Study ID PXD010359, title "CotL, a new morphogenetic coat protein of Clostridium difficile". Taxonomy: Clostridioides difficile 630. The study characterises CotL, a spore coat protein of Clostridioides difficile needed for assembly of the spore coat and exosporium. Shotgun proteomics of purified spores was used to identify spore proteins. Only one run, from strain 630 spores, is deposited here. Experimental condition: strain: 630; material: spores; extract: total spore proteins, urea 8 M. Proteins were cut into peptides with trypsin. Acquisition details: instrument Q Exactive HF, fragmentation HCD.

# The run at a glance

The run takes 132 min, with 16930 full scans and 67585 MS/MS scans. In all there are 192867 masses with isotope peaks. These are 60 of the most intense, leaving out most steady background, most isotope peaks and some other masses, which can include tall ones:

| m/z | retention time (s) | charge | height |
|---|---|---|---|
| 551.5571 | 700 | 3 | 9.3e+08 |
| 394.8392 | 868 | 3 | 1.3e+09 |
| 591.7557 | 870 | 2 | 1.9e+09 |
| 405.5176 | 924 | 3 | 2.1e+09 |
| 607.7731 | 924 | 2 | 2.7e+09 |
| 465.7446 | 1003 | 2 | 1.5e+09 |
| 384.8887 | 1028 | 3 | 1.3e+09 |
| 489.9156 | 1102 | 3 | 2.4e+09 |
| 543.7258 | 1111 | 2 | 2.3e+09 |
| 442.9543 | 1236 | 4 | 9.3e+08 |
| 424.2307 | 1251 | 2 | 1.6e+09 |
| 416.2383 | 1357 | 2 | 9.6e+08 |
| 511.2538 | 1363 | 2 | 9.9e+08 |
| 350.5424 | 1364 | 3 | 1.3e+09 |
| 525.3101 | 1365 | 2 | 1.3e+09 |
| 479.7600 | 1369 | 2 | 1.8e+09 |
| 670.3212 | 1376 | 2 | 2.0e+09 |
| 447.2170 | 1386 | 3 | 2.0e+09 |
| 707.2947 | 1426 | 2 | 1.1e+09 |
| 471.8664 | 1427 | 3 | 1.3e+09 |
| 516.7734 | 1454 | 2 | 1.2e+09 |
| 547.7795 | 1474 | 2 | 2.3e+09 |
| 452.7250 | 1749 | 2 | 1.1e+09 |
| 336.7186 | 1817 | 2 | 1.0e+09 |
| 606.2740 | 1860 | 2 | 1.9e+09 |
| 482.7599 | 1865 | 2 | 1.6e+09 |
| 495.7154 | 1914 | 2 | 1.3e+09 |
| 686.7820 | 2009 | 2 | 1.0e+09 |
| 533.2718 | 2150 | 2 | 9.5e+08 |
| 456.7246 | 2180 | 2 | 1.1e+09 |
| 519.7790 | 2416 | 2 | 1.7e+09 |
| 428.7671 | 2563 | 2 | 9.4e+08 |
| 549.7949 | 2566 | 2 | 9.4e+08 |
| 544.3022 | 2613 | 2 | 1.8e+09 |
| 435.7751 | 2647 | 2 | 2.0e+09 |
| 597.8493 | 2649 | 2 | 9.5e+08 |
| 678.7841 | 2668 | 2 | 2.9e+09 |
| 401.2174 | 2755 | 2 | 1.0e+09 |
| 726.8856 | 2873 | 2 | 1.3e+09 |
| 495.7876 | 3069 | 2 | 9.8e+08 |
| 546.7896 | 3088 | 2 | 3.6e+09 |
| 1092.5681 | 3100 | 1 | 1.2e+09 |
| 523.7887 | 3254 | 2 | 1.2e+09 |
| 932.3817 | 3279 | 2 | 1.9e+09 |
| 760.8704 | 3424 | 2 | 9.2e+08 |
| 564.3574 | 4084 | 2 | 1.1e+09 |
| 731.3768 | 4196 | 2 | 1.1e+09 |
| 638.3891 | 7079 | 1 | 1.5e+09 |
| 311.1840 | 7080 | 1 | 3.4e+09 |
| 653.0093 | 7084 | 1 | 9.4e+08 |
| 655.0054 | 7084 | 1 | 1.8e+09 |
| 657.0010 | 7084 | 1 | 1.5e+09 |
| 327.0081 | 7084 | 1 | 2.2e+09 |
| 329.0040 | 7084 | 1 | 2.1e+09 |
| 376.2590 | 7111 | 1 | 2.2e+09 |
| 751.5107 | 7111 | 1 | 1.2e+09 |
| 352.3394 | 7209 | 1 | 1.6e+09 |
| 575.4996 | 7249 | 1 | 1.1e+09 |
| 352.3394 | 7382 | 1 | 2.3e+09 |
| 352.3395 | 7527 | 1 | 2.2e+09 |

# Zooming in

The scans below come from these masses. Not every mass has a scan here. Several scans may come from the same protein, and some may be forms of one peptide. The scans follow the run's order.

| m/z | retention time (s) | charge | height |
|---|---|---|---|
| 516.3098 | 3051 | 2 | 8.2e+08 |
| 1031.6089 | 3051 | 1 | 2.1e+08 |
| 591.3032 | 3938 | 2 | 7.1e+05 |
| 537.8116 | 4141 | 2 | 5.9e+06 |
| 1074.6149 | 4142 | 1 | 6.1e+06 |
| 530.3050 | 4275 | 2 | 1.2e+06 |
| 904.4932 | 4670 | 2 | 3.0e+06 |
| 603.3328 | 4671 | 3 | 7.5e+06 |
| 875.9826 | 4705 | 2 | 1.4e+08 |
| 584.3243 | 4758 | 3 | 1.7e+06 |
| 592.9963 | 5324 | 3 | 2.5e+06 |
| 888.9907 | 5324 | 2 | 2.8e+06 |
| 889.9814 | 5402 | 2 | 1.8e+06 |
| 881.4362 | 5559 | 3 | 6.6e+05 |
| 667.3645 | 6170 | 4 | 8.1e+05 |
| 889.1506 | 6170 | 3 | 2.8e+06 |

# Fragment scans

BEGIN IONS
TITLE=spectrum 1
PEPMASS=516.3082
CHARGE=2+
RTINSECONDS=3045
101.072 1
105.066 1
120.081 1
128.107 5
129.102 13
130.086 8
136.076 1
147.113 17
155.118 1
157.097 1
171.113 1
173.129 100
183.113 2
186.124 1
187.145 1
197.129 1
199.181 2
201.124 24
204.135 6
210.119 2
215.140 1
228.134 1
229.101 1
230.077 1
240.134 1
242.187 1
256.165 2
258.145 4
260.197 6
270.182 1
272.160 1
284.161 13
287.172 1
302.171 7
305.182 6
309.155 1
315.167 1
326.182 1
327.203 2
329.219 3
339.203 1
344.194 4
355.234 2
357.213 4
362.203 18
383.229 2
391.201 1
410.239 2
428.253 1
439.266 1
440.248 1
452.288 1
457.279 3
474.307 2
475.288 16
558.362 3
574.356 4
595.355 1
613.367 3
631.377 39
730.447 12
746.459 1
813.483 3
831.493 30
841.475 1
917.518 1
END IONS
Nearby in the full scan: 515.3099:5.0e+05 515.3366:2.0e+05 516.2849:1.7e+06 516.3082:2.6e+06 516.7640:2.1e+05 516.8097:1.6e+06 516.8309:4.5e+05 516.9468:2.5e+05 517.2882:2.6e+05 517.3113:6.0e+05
Assigned peaks: 147.113 -> y1 | 204.135 -> y2 | 305.182 -> y3 | 362.203 -> y4 | 475.288 -> y5 | 574.356 -> y6 | 631.377 -> y7 | 730.447 -> y8 | 831.493 -> y9 | 201.124 -> b2 | 302.171 -> b3 | 129.102 -> y1-H2O | 130.086 -> y1-NH3 | 186.124 -> y2-H2O | 287.172 -> y3-H2O | 344.194 -> y4-H2O | 457.279 -> y5-H2O | 613.367 -> y7-H2O | 357.213 -> y8-NH3(2+) | 813.483 -> y9-H2O | 183.113 -> b2-H2O | 284.161 -> b3-H2O | 383.229 -> b4-H2O | 440.248 -> b5-H2O | 173.129 -> a2 | 157.097 -> VG internal | 171.113 -> IG internal | 187.145 -> IT-CO internal | 197.129 -> IT-H2O internal | 215.140 -> IT internal | 240.134 -> TVG-H2O internal | 256.165 -> VGV internal | 258.145 -> TVG internal | 270.182 -> GVI internal | 272.160 -> IGT internal | 327.203 -> GVIG internal
Assignment: SITVGVIGTGK
Probability correct: 99%
From: D-2-hydroxyacid dehydrogenase (NAD(+)) (ldhA, Q5U922)

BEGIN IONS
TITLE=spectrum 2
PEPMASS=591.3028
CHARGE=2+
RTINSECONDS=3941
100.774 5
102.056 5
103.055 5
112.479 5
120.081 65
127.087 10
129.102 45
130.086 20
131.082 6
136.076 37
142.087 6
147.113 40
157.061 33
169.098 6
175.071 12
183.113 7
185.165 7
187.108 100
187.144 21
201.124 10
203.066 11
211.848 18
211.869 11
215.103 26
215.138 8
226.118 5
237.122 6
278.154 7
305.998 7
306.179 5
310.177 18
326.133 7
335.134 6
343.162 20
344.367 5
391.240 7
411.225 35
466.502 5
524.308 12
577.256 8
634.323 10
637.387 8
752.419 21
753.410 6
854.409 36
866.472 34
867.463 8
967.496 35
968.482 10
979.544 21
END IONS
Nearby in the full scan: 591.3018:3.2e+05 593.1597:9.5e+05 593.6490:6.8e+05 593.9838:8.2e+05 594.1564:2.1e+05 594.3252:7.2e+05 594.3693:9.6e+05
Assigned peaks: 147.113 -> y1 | 310.177 -> y2 | 411.225 -> y3 | 524.308 -> y4 | 637.387 -> y5 | 752.419 -> y6 | 866.472 -> y7 | 979.544 -> y8 | 203.066 -> b2 | 129.102 -> y1-H2O | 130.086 -> y1-NH3 | 175.071 -> a2 | 343.162 -> DLN internal | 136.076 -> imm(Y)
Assignment: SDLNDILTYK
Probability correct: 99%
From: D-2-hydroxyacid dehydrogenase (NAD(+)) (ldhA, Q5U922)

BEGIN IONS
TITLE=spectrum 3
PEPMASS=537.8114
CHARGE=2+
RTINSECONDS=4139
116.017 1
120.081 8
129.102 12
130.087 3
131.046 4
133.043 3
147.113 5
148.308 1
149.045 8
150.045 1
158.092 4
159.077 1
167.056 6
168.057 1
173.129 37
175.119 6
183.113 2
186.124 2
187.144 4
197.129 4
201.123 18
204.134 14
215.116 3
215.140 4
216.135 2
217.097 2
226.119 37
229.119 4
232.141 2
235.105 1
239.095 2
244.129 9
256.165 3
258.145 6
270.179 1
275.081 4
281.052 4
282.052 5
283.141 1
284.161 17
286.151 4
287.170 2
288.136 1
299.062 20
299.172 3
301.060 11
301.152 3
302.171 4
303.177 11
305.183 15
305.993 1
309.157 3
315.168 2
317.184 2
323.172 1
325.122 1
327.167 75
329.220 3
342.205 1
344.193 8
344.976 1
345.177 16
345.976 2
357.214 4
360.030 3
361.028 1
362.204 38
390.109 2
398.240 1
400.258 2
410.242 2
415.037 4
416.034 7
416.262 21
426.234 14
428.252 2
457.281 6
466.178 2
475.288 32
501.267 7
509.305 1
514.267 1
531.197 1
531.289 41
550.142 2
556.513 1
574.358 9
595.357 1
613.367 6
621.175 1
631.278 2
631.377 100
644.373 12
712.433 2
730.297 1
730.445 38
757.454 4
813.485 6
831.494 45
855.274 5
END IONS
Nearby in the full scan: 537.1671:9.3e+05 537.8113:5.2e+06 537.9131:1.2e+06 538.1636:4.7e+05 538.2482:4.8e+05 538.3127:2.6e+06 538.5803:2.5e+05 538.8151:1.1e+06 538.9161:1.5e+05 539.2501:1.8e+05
Compared with scan 1, this peptide measures about 43.01 Da heavier. The peaks in common include that scan's y2, y3, y4, y5, y6, y7, y8 and y9. Moved by the same mass: scan 1's b2 to 244.129, b3 to 345.177.
Assigned peaks: 147.113 -> y1 | 204.134 -> y2 | 305.183 -> y3 | 362.204 -> y4 | 475.288 -> y5 | 574.358 -> y6 | 631.377 -> y7 | 730.445 -> y8 | 831.494 -> y9 | 131.046 -> b1 | 244.129 -> b2 | 345.177 -> b3 | 501.267 -> b5 | 129.102 -> y1-H2O | 130.087 -> y1-NH3 | 186.124 -> y2-H2O | 287.170 -> y3-H2O | 344.193 -> y4-H2O | 457.281 -> y5-H2O | 613.367 -> y7-H2O | 712.433 -> y8-H2O | 357.214 -> y8-NH3(2+) | 813.485 -> y9-H2O | 226.119 -> b2-H2O | 327.167 -> b3-H2O | 426.234 -> b4-H2O | 216.135 -> a2 | 317.184 -> a3 | 159.077 -> GT internal | 173.129 -> TV-CO internal | 183.113 -> TV-H2O internal | 187.144 -> IT-CO internal | 197.129 -> IT-H2O internal | 201.123 -> TV internal | 215.140 -> IT internal | 256.165 -> VGV internal | 258.145 -> TVG internal | 270.179 -> GVI internal
Assignment: (carb)-SITVGVIGTGK
Probability correct: 90%
From: D-2-hydroxyacid dehydrogenase (NAD(+)) (ldhA, Q5U922)

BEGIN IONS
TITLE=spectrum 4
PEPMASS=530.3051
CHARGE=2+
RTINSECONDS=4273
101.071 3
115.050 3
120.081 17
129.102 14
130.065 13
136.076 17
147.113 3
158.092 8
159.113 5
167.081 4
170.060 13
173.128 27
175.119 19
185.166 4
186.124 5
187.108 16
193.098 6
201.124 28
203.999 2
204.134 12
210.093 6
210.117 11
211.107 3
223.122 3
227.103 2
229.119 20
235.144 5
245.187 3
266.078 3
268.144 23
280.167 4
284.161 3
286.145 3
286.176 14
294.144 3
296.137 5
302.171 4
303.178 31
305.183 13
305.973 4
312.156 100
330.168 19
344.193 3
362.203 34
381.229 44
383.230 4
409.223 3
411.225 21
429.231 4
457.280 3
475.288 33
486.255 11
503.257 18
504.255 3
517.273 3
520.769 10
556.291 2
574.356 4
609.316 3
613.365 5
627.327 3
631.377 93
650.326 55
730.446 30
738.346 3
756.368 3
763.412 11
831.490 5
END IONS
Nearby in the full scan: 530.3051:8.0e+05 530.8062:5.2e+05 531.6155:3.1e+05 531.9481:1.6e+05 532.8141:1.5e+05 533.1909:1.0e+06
Compared with scan 1, this peptide measures about 27.99 Da heavier. Recurring here: that scan's y2, y3, y4, y5, y6, y7, y8 and y9. Shifted by that mass: that scan's b2 to 229.119, b3 to 330.168.
Assigned peaks: 147.113 -> y1 | 204.134 -> y2 | 305.183 -> y3 | 362.203 -> y4 | 475.288 -> y5 | 574.356 -> y6 | 631.377 -> y7 | 730.446 -> y8 | 831.490 -> y9 | 229.119 -> b2 | 330.168 -> b3 | 429.231 -> b4 | 486.255 -> b5 | 129.102 -> y1-H2O | 186.124 -> y2-H2O | 187.108 -> y2-NH3 | 344.193 -> y4-H2O | 457.280 -> y5-H2O | 613.365 -> y7-H2O | 211.107 -> b2-H2O | 312.156 -> b3-H2O | 411.225 -> b4-H2O | 201.124 -> a2 | 302.171 -> a3
Assignment: (fo)-SITVGVIGTGK
Probability correct: 90%
From: D-2-hydroxyacid dehydrogenase (NAD(+)) (ldhA, Q5U922)

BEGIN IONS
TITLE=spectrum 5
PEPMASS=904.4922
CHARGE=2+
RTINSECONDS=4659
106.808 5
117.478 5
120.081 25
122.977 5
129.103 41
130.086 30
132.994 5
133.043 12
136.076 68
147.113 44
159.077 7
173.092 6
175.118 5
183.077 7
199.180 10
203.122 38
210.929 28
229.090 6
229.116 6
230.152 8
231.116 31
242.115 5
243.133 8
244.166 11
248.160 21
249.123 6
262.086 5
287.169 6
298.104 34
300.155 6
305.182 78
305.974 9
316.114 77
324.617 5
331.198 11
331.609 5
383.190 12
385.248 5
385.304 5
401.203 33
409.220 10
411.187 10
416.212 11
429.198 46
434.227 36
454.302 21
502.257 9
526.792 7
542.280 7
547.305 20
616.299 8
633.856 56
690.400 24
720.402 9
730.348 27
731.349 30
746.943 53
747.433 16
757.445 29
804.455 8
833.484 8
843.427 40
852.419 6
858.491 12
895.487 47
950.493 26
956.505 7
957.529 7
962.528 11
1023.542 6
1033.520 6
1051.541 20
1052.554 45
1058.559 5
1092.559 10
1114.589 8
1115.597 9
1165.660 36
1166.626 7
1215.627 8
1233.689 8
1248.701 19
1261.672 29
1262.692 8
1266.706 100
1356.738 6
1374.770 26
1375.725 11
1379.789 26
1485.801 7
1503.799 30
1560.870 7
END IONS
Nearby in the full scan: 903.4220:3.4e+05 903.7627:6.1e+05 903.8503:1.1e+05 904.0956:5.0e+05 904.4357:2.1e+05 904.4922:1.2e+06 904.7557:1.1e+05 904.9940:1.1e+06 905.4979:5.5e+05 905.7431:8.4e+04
Assigned peaks: 147.113 -> y1 | 248.160 -> y2 | 305.182 -> y3 | 434.227 -> y4 | 547.305 -> y5 | 757.445 -> y7 | 858.491 -> y8 | 526.792 -> y9(2+) | 1165.660 -> y10 | 1266.706 -> y11 | 633.856 -> y11(2+) | 1379.789 -> y12 | 690.400 -> y12(2+) | 746.943 -> y13(2+) | 804.455 -> y14(2+) | 316.114 -> b3 | 429.198 -> b4 | 542.280 -> b5 | 950.493 -> b8 | 1051.541 -> b9 | 1261.672 -> b11 | 1374.770 -> b12 | 1503.799 -> b13 | 129.103 -> y1-H2O | 130.086 -> y1-NH3 | 230.152 -> y2-H2O | 287.169 -> y3-H2O | 416.212 -> y4-H2O | 1248.701 -> y11-H2O | 183.077 -> b2-H2O | 298.104 -> b3-H2O | 411.187 -> b4-H2O | 1485.801 -> b13-H2O | 173.092 -> a2 | 401.203 -> a4 | 1023.542 -> a9 | 1233.689 -> a11 | 895.487 -> precursor-H2O(2+) | 159.077 -> GT internal | 229.116 -> DL internal | 243.133 -> LE internal | 300.155 -> ADL internal | 409.220 -> TLH(cam) internal
Assignment: EADLITLH(cam)TPLLEGTK
Probability correct: 90%
From: D-2-hydroxyacid dehydrogenase (NAD(+)) (ldhA, Q5U922)

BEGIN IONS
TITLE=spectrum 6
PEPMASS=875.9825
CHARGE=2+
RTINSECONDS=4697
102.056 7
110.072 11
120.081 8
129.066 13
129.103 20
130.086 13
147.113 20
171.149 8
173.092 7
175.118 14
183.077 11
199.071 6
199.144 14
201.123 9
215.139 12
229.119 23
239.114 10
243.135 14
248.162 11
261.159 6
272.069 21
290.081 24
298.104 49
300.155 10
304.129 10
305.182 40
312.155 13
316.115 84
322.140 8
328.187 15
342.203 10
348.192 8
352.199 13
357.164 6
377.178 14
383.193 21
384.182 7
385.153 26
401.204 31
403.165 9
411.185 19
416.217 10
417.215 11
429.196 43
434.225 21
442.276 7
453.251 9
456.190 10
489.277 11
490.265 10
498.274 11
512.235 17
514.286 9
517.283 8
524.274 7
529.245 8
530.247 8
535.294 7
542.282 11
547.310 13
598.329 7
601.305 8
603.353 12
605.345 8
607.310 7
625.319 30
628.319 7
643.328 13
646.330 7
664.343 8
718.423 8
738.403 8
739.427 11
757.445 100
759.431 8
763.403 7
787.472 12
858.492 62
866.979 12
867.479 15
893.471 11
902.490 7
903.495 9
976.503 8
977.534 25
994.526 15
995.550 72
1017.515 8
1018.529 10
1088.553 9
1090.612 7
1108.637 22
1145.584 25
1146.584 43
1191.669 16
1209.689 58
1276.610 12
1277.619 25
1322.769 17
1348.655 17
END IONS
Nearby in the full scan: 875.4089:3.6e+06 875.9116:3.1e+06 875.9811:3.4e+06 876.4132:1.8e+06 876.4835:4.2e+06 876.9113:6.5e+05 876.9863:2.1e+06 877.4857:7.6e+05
Compared with scan 5, the neutral mass is about 57.02 Da lighter. The peaks in common include scan 5's b5, y1, y2, y3, y4, y5, y7 and y8. Shifted by that mass, divided by the ion's charge: that scan's b8 to 893.471, b9 to 994.526, y9(2+) to 498.274, y10 to 1108.637, y11 to 1209.689.
Assigned peaks: 147.113 -> y1 | 248.162 -> y2 | 305.182 -> y3 | 434.225 -> y4 | 547.310 -> y5 | 757.445 -> y7 | 858.492 -> y8 | 995.550 -> y9 | 498.274 -> y9(2+) | 1108.637 -> y10 | 1209.689 -> y11 | 605.345 -> y11(2+) | 1322.769 -> y12 | 718.423 -> y13(2+) | 316.115 -> b3 | 429.196 -> b4 | 542.282 -> b5 | 643.328 -> b6 | 893.471 -> b8 | 994.526 -> b9 | 129.103 -> y1-H2O | 130.086 -> y1-NH3 | 416.217 -> y4-H2O | 739.427 -> y7-H2O | 977.534 -> y9-H2O | 489.277 -> y9-H2O(2+) | 1090.612 -> y10-H2O | 1191.669 -> y11-H2O | 183.077 -> b2-H2O | 298.104 -> b3-H2O | 411.185 -> b4-H2O | 524.274 -> b5-H2O | 625.319 -> b6-H2O | 738.403 -> b7-H2O | 976.503 -> b9-H2O | 102.056 -> a1 | 173.092 -> a2 | 401.204 -> a4 | 514.286 -> a5 | 866.979 -> precursor-H2O(2+) | 867.479 -> precursor-NH3(2+) | 201.123 -> DL-CO internal | 215.139 -> IT internal | 229.119 -> DL internal | 239.114 -> HT internal | 243.135 -> LE internal | 300.155 -> ADL internal | 342.203 -> DLI internal | 352.199 -> TLH internal | 110.072 -> imm(H)
Assignment: EADLITLHTPLLEGTK
Probability correct: 99%
From: D-2-hydroxyacid dehydrogenase (NAD(+)) (ldhA, Q5U922)
Likely interfering peptide: EC(cam)LAMGADDAILLSDR, 2+, precursor 875.41. Ions: 175.118 -> y1 | 290.081 -> b2 | 377.178 -> y3 | 403.165 -> b3 | 490.265 -> y4 | 787.472 -> y7 | 902.490 -> y8 | 1017.515 -> y9 | 1088.553 -> y10 | 1145.584 -> y11

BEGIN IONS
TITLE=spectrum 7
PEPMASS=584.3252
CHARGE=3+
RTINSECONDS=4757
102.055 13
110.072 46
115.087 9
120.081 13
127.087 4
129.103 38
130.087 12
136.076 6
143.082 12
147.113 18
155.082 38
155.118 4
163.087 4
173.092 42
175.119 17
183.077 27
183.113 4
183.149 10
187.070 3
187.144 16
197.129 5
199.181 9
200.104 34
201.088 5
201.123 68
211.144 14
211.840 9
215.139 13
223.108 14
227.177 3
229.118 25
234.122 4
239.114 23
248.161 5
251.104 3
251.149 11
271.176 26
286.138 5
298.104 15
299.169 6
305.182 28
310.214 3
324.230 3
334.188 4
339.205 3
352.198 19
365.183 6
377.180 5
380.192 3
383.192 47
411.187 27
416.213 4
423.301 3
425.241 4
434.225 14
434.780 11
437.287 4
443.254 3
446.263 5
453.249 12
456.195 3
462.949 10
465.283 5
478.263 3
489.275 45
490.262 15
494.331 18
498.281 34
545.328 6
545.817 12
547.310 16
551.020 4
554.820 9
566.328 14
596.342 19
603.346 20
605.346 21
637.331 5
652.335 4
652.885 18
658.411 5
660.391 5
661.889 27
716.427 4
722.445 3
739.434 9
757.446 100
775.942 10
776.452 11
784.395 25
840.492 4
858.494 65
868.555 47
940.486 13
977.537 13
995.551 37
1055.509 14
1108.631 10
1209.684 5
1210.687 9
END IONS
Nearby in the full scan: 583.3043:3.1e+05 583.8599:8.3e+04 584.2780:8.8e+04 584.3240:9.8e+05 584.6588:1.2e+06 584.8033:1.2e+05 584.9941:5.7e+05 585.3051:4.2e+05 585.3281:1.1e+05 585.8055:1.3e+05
The same neutral mass as scan 6, at another charge. Recurring here: that scan's y5, y7, y8, y9, y9(2+), y10, y11 and y11(2+).
Assigned peaks: 147.113 -> y1 | 248.161 -> y2 | 305.182 -> y3 | 434.225 -> y4 | 547.310 -> y5 | 660.391 -> y6 | 757.446 -> y7 | 858.494 -> y8 | 995.551 -> y9 | 498.281 -> y9(2+) | 1108.631 -> y10 | 554.820 -> y10(2+) | 1209.684 -> y11 | 605.346 -> y11(2+) | 661.889 -> y12(2+) | 775.942 -> y14(2+) | 201.088 -> b2 | 129.103 -> y1-H2O | 130.087 -> y1-NH3 | 416.213 -> y4-H2O | 739.434 -> y7-H2O | 977.537 -> y9-H2O | 489.275 -> y9-H2O(2+) | 545.817 -> y10-H2O(2+) | 596.342 -> y11-H2O(2+) | 652.885 -> y12-H2O(2+) | 183.077 -> b2-H2O | 298.104 -> b3-H2O | 411.187 -> b4-H2O | 102.055 -> a1 | 173.092 -> a2 | 183.149 -> PL-CO internal | 187.070 -> AD internal | 187.144 -> IT-CO internal | 197.129 -> IT-H2O internal | 199.181 -> LI-CO internal | 201.123 -> DL-CO internal | 211.144 -> PL internal | 215.139 -> IT internal | 227.177 -> LI internal | 229.118 -> DL internal | 239.114 -> HT internal | 251.149 -> LH internal | 324.230 -> PLL internal | 334.188 -> TLH-H2O internal | 352.198 -> TLH internal | 443.254 -> DLIT internal | 453.249 -> TLHT internal | 465.283 -> ITLH internal | 110.072 -> imm(H)
Assignment: EADLITLHTPLLEGTK
Probability correct: 99%
From: D-2-hydroxyacid dehydrogenase (NAD(+)) (ldhA, Q5U922)

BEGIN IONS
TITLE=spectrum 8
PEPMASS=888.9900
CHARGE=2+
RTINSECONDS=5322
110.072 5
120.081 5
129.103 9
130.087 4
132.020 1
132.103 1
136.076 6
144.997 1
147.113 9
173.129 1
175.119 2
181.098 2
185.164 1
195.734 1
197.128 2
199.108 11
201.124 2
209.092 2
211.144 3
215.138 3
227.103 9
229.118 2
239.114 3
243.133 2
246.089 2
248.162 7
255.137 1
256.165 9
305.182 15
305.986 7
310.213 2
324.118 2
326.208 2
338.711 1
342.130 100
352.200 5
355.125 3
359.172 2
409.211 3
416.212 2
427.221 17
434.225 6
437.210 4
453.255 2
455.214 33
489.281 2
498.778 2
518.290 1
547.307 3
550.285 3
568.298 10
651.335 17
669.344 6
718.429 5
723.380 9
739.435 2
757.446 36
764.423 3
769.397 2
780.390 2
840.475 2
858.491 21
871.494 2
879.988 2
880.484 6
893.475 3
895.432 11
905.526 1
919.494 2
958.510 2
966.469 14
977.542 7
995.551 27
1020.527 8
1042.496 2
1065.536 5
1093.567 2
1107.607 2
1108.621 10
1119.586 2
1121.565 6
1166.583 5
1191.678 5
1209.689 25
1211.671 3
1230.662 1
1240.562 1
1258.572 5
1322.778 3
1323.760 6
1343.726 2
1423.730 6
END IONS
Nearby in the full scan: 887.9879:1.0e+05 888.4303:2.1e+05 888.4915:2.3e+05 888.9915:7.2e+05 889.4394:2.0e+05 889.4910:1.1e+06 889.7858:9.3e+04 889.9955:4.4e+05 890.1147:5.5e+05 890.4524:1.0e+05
Compared with scan 7, this peptide measures about 26.01 Da heavier. The peaks in common include scan 7's y3, y4, y5, y7, y8, y9, y10 and y11. Moved by the same mass: scan 7's b2 to 227.103.
Assigned peaks: 147.113 -> y1 | 248.162 -> y2 | 305.182 -> y3 | 434.225 -> y4 | 547.307 -> y5 | 757.446 -> y7 | 858.491 -> y8 | 995.551 -> y9 | 1108.621 -> y10 | 1209.689 -> y11 | 1322.778 -> y12 | 718.429 -> y13(2+) | 227.103 -> b2 | 342.130 -> b3 | 455.214 -> b4 | 568.298 -> b5 | 669.344 -> b6 | 919.494 -> b8 | 1020.527 -> b9 | 1230.662 -> b11 | 129.103 -> y1-H2O | 130.087 -> y1-NH3 | 416.212 -> y4-H2O | 739.435 -> y7-H2O | 840.475 -> y8-H2O | 977.542 -> y9-H2O | 489.281 -> y9-H2O(2+) | 1191.678 -> y11-H2O | 209.092 -> b2-H2O | 324.118 -> b3-H2O | 437.210 -> b4-H2O | 550.285 -> b5-H2O | 651.335 -> b6-H2O | 764.423 -> b7-H2O | 199.108 -> a2 | 427.221 -> a4 | 879.988 -> precursor-H2O(2+) | 880.484 -> precursor-NH3(2+) | 197.128 -> IT-H2O internal | 201.124 -> DL-CO internal | 211.144 -> PL internal | 215.138 -> IT internal | 229.118 -> DL internal | 239.114 -> HT internal | 243.133 -> LE internal | 352.200 -> TLH internal | 110.072 -> imm(H)
Assignment: (+26)-EADLITLHTPLLEGTK
Probability correct: 90%
From: D-2-hydroxyacid dehydrogenase (NAD(+)) (ldhA, Q5U922)

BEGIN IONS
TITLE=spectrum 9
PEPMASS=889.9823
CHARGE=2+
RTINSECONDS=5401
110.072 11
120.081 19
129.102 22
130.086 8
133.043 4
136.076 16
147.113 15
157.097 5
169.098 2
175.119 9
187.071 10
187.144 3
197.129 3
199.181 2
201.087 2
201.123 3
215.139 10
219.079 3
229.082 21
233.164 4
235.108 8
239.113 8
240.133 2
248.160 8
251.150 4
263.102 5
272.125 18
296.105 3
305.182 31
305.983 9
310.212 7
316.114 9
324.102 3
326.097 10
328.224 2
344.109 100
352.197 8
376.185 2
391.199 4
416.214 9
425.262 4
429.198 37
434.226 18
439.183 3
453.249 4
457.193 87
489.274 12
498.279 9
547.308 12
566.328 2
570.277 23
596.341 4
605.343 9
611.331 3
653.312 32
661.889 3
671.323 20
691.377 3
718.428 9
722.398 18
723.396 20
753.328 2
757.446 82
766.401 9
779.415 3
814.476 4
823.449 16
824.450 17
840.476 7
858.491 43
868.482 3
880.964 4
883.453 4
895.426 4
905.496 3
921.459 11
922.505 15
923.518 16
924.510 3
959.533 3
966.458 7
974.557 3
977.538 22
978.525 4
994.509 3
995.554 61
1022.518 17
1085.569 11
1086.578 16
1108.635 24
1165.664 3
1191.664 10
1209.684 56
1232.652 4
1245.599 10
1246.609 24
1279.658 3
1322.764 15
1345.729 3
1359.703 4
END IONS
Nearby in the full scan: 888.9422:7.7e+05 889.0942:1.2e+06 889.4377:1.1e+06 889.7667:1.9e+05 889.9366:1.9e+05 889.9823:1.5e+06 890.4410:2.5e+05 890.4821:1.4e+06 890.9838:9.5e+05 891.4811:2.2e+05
Against scan 7, the neutral mass is about 28.00 Da heavier. Recurring here: scan 7's y7, y8, y9, y9(2+), y10, y11, y11(2+) and y12(2+). Shifted by that mass: scan 7's b2 to 229.082.
Assigned peaks: 147.113 -> y1 | 248.160 -> y2 | 305.182 -> y3 | 434.226 -> y4 | 547.308 -> y5 | 757.446 -> y7 | 858.491 -> y8 | 995.554 -> y9 | 498.279 -> y9(2+) | 1108.635 -> y10 | 1209.684 -> y11 | 605.343 -> y11(2+) | 1322.764 -> y12 | 661.889 -> y12(2+) | 718.428 -> y13(2+) | 229.082 -> b2 | 344.109 -> b3 | 457.193 -> b4 | 570.277 -> b5 | 671.323 -> b6 | 921.459 -> b8 | 1022.518 -> b9 | 1232.652 -> b11 | 1345.729 -> b12 | 766.401 -> b14(2+) | 129.102 -> y1-H2O | 130.086 -> y1-NH3 | 416.214 -> y4-H2O | 840.476 -> y8-H2O | 977.538 -> y9-H2O | 978.525 -> y9-NH3 | 489.274 -> y9-H2O(2+) | 1191.664 -> y11-H2O | 596.341 -> y11-H2O(2+) | 326.097 -> b3-H2O | 439.183 -> b4-H2O | 653.312 -> b6-H2O | 201.087 -> a2 | 316.114 -> a3 | 429.198 -> a4 | 187.071 -> AD internal | 187.144 -> IT-CO internal | 197.129 -> IT-H2O internal | 215.139 -> IT internal | 239.113 -> HT internal | 251.150 -> LH internal | 310.212 -> LIT-H2O internal | 328.224 -> LIT internal | 352.197 -> TLH internal | 453.249 -> TLHT internal | 110.072 -> imm(H)
Assignment: (fo)-EADLITLHTPLLEGTK
Probability correct: 90%
From: D-2-hydroxyacid dehydrogenase (NAD(+)) (ldhA, Q5U922)

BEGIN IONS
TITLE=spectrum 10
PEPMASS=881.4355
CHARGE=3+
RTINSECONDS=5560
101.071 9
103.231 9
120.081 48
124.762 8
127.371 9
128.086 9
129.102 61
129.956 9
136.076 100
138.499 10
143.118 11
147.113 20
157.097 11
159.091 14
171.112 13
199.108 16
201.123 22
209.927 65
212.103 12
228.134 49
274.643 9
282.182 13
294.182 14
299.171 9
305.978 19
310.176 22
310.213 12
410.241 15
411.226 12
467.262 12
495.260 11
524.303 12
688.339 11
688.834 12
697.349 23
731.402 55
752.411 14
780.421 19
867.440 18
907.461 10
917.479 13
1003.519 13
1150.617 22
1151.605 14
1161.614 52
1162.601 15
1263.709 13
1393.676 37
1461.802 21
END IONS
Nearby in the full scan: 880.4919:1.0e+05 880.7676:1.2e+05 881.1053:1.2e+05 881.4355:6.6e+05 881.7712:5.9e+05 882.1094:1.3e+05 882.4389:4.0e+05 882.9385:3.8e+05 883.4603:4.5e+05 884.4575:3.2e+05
Relative to scan 2, this peptide measures about 1460.69 Da heavier. Shared peaks include scan 2's y1, y2, y3, y4 and y6.
Assigned peaks: 147.113 -> y1 | 310.176 -> y2 | 411.226 -> y3 | 524.303 -> y4 | 752.411 -> y6 | 867.440 -> y7 | 1393.676 -> y12 | 697.349 -> y12(2+) | 171.112 -> b2 | 228.134 -> b3 | 299.171 -> b4 | 129.102 -> y1-H2O | 688.339 -> y12-H2O(2+) | 688.834 -> y12-NH3(2+) | 495.260 -> b6-NH3 | 143.118 -> a2 | 212.103 -> PN internal | 101.071 -> imm(Q) | 120.081 -> imm(F) | 136.076 -> imm(Y)
Assignment: GLGANVIAFDQYPNSDLN(deam)DILTYK
Probability correct: 85%
Could also be: anything else - 15%
From: D-2-hydroxyacid dehydrogenase (NAD(+)) (ldhA, Q5U922)

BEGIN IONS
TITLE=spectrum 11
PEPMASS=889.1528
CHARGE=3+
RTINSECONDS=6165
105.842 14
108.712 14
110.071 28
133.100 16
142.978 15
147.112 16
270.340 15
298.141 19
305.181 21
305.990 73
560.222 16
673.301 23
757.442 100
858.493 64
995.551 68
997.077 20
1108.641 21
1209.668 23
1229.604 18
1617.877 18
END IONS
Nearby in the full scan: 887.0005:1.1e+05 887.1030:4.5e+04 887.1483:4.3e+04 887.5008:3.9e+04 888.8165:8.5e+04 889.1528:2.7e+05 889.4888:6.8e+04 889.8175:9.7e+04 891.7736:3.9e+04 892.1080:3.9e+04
Assigned peaks: 147.112 -> y1 | 305.181 -> y3 | 757.442 -> y7 | 858.493 -> y8 | 995.551 -> y9 | 1108.641 -> y10 | 1209.668 -> y11 | 560.222 -> b5 | 673.301 -> b6 | 1229.604 -> b11 | 298.141 -> b3-H2O | 110.071 -> imm(H)
Assignment: DSLEDLLKEADLITLHTPLLEGTK at M+1
Probability correct: 90%
From: D-2-hydroxyacid dehydrogenase (NAD(+)) (ldhA, Q5U922)

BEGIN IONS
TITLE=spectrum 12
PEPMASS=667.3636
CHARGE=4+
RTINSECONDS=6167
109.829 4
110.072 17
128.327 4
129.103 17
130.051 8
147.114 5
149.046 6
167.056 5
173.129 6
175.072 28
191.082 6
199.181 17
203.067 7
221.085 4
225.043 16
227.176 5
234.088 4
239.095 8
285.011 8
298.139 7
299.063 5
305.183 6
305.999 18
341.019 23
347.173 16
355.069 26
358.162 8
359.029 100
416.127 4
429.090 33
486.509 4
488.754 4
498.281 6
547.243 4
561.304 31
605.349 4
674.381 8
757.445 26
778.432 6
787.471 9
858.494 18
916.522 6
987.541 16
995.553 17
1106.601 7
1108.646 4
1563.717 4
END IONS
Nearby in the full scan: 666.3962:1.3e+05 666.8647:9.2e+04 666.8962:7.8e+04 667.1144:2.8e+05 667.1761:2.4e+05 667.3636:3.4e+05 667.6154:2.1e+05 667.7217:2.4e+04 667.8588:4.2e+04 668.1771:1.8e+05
Assigned peaks: 147.114 -> y1 | 305.183 -> y3 | 757.445 -> y7 | 858.494 -> y8 | 995.553 -> y9 | 498.281 -> y9(2+) | 1108.646 -> y10 | 605.349 -> y11(2+) | 203.067 -> b2 | 129.103 -> y1-H2O | 298.139 -> b3-H2O | 175.072 -> a2 | 358.162 -> LED internal | 110.072 -> imm(H)
Assignment: DSLEDLLKEADLITLHTPLLEGTK at M+2
Probability correct: 90%
From: D-2-hydroxyacid dehydrogenase (NAD(+)) (ldhA, Q5U922)

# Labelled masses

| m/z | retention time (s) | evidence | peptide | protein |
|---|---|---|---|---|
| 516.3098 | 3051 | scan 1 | SITVGVIGTGK | ldhA |
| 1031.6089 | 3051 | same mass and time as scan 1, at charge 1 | SITVGVIGTGK | ldhA |
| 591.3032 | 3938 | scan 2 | SDLNDILTYK | ldhA |
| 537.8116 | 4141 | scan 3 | (carb)-SITVGVIGTGK | ldhA |
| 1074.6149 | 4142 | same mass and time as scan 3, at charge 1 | (carb)-SITVGVIGTGK | ldhA |
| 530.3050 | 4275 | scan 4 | (fo)-SITVGVIGTGK | ldhA |
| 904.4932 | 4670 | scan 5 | EADLITLH(cam)TPLLEGTK | ldhA |
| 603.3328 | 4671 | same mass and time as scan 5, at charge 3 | EADLITLH(cam)TPLLEGTK | ldhA |
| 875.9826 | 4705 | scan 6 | EADLITLHTPLLEGTK | ldhA |
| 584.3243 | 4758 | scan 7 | EADLITLHTPLLEGTK | ldhA |
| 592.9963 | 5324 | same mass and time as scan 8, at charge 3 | (+26)-EADLITLHTPLLEGTK | ldhA |
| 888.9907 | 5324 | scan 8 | (+26)-EADLITLHTPLLEGTK | ldhA |
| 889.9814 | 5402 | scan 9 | (fo)-EADLITLHTPLLEGTK | ldhA |
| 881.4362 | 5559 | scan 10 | GLGANVIAFDQYPNSDLN(deam)DILTYK | ldhA |
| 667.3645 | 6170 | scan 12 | DSLEDLLKEADLITLHTPLLEGTK at M+2 | ldhA |
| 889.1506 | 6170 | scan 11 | DSLEDLLKEADLITLHTPLLEGTK at M+1 | ldhA |

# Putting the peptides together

- Scans 1, 2, 3, 4, 5, 6, 7, 8, 9, 10, 11 and 12: 5 peptides of D-2-hydroxyacid dehydrogenase (NAD(+)) (ldhA, Q5U922). These scans cover residues 147-157 and 168-215 of its 332 residues.